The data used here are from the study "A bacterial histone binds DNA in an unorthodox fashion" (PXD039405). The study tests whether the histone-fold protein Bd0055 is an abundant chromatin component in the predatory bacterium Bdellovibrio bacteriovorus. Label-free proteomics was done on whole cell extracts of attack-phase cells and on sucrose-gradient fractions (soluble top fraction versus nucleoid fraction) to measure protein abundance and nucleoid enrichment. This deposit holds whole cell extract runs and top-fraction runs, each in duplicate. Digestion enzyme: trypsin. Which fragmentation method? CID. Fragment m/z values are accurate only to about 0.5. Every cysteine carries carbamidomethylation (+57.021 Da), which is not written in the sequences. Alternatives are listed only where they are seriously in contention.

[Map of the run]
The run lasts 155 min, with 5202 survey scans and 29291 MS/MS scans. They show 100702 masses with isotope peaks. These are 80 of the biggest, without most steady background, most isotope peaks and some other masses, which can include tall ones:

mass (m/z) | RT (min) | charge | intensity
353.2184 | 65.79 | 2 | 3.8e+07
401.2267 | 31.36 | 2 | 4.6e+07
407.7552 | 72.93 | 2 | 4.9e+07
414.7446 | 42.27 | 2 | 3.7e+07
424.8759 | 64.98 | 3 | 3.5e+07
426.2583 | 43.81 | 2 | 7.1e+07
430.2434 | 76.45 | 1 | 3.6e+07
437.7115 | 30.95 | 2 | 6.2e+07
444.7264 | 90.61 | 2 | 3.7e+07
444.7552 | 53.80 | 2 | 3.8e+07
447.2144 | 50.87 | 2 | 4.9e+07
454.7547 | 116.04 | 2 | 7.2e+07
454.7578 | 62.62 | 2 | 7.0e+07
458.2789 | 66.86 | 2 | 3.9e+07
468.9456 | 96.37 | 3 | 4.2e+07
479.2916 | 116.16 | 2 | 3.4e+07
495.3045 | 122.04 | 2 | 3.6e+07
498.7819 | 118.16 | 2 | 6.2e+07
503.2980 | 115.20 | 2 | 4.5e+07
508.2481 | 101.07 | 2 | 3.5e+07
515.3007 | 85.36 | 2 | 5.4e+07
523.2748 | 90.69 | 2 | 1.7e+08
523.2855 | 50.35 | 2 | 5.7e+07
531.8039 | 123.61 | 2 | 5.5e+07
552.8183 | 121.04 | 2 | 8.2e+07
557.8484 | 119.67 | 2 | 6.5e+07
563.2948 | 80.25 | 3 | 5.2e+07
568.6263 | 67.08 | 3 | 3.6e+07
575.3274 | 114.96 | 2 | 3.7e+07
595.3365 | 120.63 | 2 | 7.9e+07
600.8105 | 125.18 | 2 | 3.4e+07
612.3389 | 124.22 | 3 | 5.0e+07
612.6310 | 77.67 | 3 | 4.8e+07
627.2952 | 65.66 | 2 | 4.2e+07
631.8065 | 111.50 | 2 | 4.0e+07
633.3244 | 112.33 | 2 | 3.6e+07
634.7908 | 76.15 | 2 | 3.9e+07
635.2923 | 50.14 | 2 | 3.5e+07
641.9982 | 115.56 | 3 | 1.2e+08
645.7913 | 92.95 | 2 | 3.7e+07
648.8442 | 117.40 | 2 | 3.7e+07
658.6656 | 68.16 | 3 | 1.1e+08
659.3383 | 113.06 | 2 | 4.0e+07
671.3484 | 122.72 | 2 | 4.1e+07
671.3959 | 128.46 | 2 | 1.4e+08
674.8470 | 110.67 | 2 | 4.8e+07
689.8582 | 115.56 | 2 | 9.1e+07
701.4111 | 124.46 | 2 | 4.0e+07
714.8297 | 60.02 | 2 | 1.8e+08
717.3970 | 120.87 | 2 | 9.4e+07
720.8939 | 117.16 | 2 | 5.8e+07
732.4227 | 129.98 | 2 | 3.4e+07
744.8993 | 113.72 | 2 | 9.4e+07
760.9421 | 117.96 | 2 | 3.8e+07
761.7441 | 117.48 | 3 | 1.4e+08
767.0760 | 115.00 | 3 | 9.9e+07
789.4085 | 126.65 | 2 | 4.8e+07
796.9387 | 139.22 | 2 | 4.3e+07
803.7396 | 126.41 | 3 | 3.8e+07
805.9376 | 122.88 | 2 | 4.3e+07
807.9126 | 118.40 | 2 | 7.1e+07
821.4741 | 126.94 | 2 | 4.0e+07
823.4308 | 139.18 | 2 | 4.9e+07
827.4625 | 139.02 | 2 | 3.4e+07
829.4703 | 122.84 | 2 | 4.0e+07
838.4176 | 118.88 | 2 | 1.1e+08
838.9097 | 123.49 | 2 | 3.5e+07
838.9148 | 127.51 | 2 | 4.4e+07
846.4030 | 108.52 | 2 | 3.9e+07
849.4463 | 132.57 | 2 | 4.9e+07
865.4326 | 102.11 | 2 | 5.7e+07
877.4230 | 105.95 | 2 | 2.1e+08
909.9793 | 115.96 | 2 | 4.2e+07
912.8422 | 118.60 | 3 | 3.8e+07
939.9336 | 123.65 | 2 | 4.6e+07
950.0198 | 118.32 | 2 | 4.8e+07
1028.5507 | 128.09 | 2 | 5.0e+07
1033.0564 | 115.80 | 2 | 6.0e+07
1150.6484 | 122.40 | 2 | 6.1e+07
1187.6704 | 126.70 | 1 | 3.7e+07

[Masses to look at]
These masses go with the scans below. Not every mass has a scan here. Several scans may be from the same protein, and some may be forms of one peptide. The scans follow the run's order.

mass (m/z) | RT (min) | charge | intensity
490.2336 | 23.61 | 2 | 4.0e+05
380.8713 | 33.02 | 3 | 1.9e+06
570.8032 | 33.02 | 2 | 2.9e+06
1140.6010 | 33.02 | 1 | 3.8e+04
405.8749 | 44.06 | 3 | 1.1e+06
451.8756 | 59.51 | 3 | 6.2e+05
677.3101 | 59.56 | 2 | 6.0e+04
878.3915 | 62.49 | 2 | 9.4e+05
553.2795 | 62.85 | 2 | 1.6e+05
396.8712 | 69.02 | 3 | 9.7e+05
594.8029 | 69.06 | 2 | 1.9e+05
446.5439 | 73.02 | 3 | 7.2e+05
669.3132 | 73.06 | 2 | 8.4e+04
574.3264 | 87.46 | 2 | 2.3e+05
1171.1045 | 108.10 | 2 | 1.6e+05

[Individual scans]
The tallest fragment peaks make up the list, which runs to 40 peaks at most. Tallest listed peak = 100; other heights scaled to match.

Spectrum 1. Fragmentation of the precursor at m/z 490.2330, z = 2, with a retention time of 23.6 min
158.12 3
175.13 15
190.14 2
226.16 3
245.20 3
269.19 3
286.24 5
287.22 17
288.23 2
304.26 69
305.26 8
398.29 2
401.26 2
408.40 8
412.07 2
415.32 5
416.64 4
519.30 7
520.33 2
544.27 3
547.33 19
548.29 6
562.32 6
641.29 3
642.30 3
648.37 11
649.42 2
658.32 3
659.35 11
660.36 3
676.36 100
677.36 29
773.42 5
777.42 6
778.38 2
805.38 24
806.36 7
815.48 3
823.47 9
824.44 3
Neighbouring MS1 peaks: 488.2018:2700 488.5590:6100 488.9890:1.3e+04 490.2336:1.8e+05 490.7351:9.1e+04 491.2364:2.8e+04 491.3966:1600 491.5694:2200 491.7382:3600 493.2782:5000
Match: FRNEEER - firm
Peak assignments: 676.36 y5 | 304.26 y2 or b2 | 677.36 y5 iso1 | 805.38 b6 | 547.33 b4 | 287.22 b2-NH3 or y2-NH3 | 175.13 y1 | 648.37 a5 | 659.35 b5-NH3 or y5-NH3 | 806.36 b6 iso1 | 519.30 a4 | 562.32 y4 | 777.42 a6 | 548.29 b4 iso1 | 415.32 y3-H2O | 815.48 y6-NH3 | 158.12 y1-NH3 | 544.27 y4-H2O | 401.26 b3-NH3

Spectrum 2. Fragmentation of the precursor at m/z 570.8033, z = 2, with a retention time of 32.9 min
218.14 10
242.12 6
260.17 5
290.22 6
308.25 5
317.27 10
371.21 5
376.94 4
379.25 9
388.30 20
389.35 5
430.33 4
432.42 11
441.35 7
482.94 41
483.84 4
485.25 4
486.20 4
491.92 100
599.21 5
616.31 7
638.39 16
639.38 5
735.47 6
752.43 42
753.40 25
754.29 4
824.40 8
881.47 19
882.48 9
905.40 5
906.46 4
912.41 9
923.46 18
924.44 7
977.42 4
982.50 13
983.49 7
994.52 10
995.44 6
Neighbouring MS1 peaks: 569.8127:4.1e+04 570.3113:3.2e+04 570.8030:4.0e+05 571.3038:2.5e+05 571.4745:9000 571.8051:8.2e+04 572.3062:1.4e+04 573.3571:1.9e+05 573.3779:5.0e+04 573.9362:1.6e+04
Match: SATENIHAVAK - firm
Peak assignments: 491.92 y9^2+ | 752.43 y7 | 482.94 y9-H2O^2+ | 753.40 b7 | 388.30 y4 | 881.47 y8 | 923.46 b9 | 638.39 y6 | 982.50 y9 | 432.42 y8-H2O^2+ | 218.14 y2 | 317.27 y3 | 994.52 b10 | 882.48 y8 iso1 | 824.40 b8 | 441.35 y8^2+ | 983.49 y9 iso1 | 924.44 b9 iso1 | 616.31 b6 | 995.44 b10 iso1 | 242.12 b3-H2O | 260.17 b3 | 389.35 y4 iso1 | 599.21 b6-NH3 | 639.38 y6 iso1 | 905.40 b9-H2O | 977.42 b10-NH3 | 485.25 b5-H2O | 754.29 b7 iso1 | 376.94 y7^2+

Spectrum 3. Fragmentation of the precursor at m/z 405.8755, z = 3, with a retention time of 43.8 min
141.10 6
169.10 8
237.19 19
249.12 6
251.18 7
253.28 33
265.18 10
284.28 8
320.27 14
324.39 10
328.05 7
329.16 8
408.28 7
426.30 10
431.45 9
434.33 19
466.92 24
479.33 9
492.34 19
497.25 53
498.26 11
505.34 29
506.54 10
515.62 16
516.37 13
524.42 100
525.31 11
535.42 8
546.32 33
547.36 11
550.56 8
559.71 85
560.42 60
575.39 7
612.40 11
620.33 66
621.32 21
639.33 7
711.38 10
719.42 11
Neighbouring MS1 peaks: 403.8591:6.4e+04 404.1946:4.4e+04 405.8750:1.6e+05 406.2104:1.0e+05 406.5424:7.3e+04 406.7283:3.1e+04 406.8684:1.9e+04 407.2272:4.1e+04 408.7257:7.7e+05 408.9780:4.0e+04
Match: PADAAAVDAMRK - firm
Peak assignments: 524.42 y10^2+ | 559.71 y11^2+ | 620.33 y5 | 497.25 b6 | 253.28 y4^2+ | 505.34 y4 | 466.92 y9^2+ | 621.32 y5 iso1 | 434.33 y3 | 498.26 b6 iso1 | 719.42 y6 | 426.30 b5 | 711.38 b8 | 431.45 y8^2+ | 535.42 b11^2+ | 284.28 b3 | 169.10 b2 | 408.28 b5-H2O | 141.10 a2 | 249.12 b6^2+

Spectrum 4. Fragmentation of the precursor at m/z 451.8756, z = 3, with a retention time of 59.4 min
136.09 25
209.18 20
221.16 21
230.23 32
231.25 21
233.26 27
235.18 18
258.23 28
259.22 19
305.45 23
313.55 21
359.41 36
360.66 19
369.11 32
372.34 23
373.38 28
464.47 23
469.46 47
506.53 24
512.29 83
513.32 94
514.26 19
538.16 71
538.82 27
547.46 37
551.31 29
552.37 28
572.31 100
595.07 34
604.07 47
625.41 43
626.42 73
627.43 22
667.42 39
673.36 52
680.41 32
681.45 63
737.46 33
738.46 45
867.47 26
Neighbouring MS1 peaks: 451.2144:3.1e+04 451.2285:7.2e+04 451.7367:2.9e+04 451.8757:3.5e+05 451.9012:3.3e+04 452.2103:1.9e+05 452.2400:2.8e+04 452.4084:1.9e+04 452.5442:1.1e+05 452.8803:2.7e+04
Match: FLHAPDTYM(+15.99)DK - firm
Peak assignments: 572.31 y4 | 681.45 b6 | 673.36 y5 | 469.46 b4 | 604.07 y10^2+ | 547.46 y9^2+ | 233.26 a2 | 867.47 y7-H2O | 136.09 Imm-Y | 464.47 b8-H2O^2+ | 235.18 b4^2+

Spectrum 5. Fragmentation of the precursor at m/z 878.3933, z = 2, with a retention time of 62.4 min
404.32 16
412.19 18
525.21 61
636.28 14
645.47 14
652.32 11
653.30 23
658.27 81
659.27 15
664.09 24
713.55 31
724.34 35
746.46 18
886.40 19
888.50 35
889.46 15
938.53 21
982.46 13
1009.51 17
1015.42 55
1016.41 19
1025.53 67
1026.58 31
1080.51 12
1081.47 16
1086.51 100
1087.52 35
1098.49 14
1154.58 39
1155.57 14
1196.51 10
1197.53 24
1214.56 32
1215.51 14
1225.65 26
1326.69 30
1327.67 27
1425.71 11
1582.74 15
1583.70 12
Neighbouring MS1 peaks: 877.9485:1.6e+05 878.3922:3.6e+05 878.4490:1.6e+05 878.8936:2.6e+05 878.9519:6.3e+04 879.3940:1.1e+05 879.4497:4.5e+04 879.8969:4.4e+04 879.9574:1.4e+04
Match: QGENLQAEEVSQESAH - good
Peak assignments: 1086.51 y10 | 658.27 y6 | 525.21 b5-NH3 | 1015.42 y9 | 1087.52 y10 iso1 | 724.34 b7-NH3 | 1214.56 y11 | 1327.67 y12 | 1197.53 y11-NH3 | 653.30 b6-NH3 | 886.40 y8 | 1016.41 y9 iso1 | 412.19 b4-NH3 | 1081.47 b10-NH3 | 659.27 y6 iso1 | 1582.74 b15-H2O | 1215.51 y11 iso1 | 1098.49 b10 | 982.46 b9-NH3 | 1080.51 b10-H2O | 1425.71 b13-NH3 | 652.32 b6-H2O | 1196.51 y11-H2O

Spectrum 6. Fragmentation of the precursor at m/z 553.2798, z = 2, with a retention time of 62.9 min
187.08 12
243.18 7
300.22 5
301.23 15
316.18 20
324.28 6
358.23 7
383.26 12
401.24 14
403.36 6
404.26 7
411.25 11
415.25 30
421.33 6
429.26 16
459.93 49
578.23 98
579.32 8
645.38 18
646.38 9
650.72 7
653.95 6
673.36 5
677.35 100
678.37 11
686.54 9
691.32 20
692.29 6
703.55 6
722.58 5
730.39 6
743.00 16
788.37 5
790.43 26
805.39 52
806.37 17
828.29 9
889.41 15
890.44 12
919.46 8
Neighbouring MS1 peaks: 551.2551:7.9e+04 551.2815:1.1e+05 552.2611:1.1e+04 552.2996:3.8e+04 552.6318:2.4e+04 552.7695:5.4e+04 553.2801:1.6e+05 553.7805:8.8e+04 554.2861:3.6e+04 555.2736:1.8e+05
Match: ADEIVYNPGK - firm
Peak assignments: 677.35 y6 | 578.23 y5 | 805.39 b7 | 415.25 y4 | 790.43 y7 | 316.18 b3 | 691.32 b6 | 806.37 b7 iso1 | 429.26 b4 | 301.23 y3 | 401.24 a4 | 187.08 b2 | 411.25 b4-H2O | 678.37 y6 iso1 | 579.32 y5 iso1 | 919.46 y8 | 692.29 b6 iso1 | 788.37 b7-NH3 | 673.36 b6-H2O

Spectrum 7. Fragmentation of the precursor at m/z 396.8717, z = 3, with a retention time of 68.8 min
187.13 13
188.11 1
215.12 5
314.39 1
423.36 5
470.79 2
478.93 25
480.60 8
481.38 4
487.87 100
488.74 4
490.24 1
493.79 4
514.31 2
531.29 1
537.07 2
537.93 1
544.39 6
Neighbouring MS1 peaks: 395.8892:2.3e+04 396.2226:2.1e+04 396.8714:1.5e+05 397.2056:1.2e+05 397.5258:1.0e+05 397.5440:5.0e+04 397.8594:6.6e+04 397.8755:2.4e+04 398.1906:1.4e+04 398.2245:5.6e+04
Match: TIEAFHDLSR - firm
Peak assignments: 487.87 y8^2+ | 478.93 y8-H2O^2+ | 187.13 a2 | 423.36 y7^2+ | 215.12 b2

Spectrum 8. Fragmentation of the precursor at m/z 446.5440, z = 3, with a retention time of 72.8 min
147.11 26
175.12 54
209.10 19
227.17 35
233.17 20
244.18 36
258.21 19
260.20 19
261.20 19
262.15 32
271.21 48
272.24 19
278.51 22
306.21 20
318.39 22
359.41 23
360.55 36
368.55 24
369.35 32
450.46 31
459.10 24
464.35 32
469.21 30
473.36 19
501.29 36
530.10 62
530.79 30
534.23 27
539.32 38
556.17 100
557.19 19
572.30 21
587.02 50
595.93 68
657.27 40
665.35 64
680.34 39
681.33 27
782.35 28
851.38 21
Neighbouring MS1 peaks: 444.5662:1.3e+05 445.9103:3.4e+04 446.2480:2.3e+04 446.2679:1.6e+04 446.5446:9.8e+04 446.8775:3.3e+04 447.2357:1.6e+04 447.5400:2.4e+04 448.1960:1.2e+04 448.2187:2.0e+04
Compared with scan 4, this peptide measures about 15.99 Da lighter. Shared peaks include scan 4's b4. Shifted by that mass, divided by the ion's charge: scan 4's y4 to 556.17, y5 to 657.27, y10^2+ to 595.93.
Match: FLHAPDTYMDK - firm
Peak assignments: 556.17 y4 | 595.93 y10^2+ | 657.27 y5 | 464.35 b8-H2O^2+ | 262.15 y2 | 469.21 b4 | 782.35 b7 | 147.11 y1 | 278.51 y4^2+ | 851.38 y7-H2O | 233.17 a2 | 261.20 b2 | 473.36 b8^2+ | 557.19 y4 iso1

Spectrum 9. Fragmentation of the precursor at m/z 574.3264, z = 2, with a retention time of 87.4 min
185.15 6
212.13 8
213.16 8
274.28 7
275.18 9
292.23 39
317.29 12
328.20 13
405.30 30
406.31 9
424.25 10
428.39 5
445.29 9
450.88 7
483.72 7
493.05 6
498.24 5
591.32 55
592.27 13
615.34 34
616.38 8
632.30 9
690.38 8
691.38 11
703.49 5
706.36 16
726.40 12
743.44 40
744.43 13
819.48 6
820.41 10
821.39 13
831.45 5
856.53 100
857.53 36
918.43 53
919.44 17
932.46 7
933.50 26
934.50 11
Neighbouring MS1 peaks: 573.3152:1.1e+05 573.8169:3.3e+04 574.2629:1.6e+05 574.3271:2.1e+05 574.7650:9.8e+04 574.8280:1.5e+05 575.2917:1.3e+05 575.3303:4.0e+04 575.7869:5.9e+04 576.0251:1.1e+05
Match: YQLQVAQLGK - firm
Peak assignments: 856.53 y8 | 743.44 y7 | 292.23 b2 | 857.53 y8 iso1 | 615.34 y6 | 405.30 b3 | 744.43 y7 iso1 | 726.40 y7-NH3 | 317.29 y3 | 632.30 b5 | 445.29 y4 | 406.31 b3 iso1 | 275.18 b2-NH3 | 616.38 y6 iso1 | 274.28 b2-H2O | 493.05 y9^2+ | 428.39 y4-NH3 | 498.24 y5-H2O | 831.45 b7 | 703.49 b6

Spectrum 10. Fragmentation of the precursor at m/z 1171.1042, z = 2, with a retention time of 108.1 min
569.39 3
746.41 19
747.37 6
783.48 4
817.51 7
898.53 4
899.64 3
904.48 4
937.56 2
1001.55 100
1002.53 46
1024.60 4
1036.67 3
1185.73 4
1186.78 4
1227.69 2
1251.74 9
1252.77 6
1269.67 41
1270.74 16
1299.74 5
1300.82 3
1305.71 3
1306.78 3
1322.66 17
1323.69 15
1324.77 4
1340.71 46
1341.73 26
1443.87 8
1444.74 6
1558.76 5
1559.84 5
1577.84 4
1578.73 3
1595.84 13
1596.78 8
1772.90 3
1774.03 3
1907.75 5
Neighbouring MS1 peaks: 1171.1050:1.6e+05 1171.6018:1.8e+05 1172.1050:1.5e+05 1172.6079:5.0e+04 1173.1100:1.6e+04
Match: VVEQITLDGSNIAPSAPAAASSSR - good
Peak assignments: 1001.55 y11 | 1340.71 b13 | 1002.53 y11 iso1 | 1269.67 b12 | 1341.73 b13 iso1 | 746.41 y8 | 1322.66 b13-H2O | 1270.74 b12 iso1 | 1595.84 b16 | 1251.74 b12-H2O | 1596.78 b16 iso1 | 1443.87 y16 | 817.51 y9 | 747.37 y8 iso1 | 1444.74 y16 iso1 | 1299.74 y14 | 1558.76 y17 | 1559.84 y17 iso1 | 1577.84 b16-H2O | 1185.73 y13 | 1024.60 b10-H2O | 898.53 b8 | 783.48 b7 | 904.48 y10 | 1186.78 y13 iso1 | 1774.03 y19 iso1 | 1772.90 y19 | 1300.82 y14 iso1 | 1578.73 b16-H2O iso1 | 899.64 b8 iso1 | 569.39 b5 | 937.56 b9-H2O

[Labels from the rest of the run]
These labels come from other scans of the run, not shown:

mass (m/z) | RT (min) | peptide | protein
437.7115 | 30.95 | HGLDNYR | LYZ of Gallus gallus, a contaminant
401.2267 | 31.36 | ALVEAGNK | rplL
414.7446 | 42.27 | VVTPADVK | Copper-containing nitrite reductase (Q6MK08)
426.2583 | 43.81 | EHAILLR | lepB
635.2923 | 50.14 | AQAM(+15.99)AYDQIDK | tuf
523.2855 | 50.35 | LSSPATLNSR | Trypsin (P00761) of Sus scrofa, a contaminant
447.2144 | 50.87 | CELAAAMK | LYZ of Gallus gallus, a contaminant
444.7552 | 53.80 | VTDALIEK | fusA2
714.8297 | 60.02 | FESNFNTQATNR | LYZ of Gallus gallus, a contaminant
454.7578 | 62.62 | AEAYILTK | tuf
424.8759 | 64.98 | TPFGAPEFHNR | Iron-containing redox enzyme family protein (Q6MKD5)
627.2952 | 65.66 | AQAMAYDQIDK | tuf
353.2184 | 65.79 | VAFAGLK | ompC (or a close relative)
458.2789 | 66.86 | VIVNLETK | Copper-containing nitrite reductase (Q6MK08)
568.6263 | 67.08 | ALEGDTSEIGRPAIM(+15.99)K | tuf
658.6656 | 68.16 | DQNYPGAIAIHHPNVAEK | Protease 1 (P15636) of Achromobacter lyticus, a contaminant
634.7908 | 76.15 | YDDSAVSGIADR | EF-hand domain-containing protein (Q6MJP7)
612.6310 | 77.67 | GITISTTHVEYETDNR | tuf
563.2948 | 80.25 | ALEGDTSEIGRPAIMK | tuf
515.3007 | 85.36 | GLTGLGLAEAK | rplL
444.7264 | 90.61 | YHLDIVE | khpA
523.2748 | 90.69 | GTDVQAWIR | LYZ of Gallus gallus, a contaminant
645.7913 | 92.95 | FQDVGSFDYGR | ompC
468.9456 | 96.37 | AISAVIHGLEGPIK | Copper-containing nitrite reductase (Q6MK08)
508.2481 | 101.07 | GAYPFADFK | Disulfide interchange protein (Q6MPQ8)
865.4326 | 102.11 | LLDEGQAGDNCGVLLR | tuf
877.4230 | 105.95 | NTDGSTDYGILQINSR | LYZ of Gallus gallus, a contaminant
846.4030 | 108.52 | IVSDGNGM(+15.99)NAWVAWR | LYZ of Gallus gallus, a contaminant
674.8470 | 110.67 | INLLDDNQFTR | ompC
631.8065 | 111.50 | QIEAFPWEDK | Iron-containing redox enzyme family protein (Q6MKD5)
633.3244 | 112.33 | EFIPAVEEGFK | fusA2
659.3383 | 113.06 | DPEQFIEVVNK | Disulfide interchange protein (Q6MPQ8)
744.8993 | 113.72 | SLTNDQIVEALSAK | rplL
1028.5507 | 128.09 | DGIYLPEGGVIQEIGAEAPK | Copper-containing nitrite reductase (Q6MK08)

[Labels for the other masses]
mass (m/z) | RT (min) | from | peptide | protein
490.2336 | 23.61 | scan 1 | FRNEEER | glpX
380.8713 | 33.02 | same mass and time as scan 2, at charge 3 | SATENIHAVAK | glpX
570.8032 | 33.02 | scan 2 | SATENIHAVAK | glpX
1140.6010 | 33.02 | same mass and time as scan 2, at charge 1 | SATENIHAVAK | glpX
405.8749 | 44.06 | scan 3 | PADAAAVDAMRK | glpX
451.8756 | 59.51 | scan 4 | FLHAPDTYM(+15.99)DK | glpX
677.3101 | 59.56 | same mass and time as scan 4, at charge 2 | FLHAPDTYM(+15.99)DK | glpX
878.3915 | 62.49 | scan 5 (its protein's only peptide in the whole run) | QGENLQAEEVSQESAH | Putative periplasmic protease (Q6MNI3) (rests on one peptide)
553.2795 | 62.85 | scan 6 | ADEIVYNPGK | Uncharacterized protein (Q6MRJ7)
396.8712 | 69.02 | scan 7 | TIEAFHDLSR | glpX
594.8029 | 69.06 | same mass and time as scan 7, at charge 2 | TIEAFHDLSR | glpX
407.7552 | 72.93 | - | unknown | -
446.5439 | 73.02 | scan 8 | FLHAPDTYMDK | glpX
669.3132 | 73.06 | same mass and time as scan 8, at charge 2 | FLHAPDTYMDK | glpX
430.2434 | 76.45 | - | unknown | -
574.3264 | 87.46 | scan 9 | YQLQVAQLGK | Uncharacterized protein (Q6MRJ7)
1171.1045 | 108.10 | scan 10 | VVEQITLDGSNIAPSAPAAASSSR | Uncharacterized protein (Q6MRJ7)
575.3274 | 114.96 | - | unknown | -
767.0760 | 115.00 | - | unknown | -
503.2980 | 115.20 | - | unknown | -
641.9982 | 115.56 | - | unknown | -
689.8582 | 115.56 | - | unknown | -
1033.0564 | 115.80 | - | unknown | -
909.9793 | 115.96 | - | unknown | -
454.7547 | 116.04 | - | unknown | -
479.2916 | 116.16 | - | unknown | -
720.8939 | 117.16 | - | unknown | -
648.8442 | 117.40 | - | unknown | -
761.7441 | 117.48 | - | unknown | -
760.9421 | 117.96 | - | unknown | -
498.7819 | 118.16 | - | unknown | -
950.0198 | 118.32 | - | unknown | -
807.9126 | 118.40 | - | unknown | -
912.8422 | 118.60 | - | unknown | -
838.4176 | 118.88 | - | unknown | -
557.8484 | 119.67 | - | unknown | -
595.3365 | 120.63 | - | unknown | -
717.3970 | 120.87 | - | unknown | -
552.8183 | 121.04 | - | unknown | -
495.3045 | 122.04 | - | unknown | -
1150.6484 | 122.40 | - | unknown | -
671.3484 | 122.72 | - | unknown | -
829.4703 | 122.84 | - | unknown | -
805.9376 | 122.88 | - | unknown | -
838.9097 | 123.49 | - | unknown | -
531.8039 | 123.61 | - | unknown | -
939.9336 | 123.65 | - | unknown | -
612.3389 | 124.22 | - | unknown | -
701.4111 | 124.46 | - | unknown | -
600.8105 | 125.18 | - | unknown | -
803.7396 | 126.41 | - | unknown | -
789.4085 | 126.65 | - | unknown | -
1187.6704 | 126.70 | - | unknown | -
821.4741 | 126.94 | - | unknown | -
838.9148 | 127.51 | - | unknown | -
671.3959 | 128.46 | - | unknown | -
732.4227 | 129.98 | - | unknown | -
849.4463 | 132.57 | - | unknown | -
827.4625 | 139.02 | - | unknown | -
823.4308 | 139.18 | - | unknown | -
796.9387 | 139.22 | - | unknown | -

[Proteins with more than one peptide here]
- Scans 1, 2, 3, 4, 7 and 8: 5 peptides of Fructose-1,6-bisphosphatase (glpX, Q6MLT6). These scans cover residues 31-42, 114-124, 140-150, 236-242 and 307-316 of its 320 residues.
- Scans 6, 9 and 10: 3 peptides of Uncharacterized protein (Bd0082, Q6MRJ7). These scans cover residues 26-35, 216-225 and 507-530 of its 685 residues.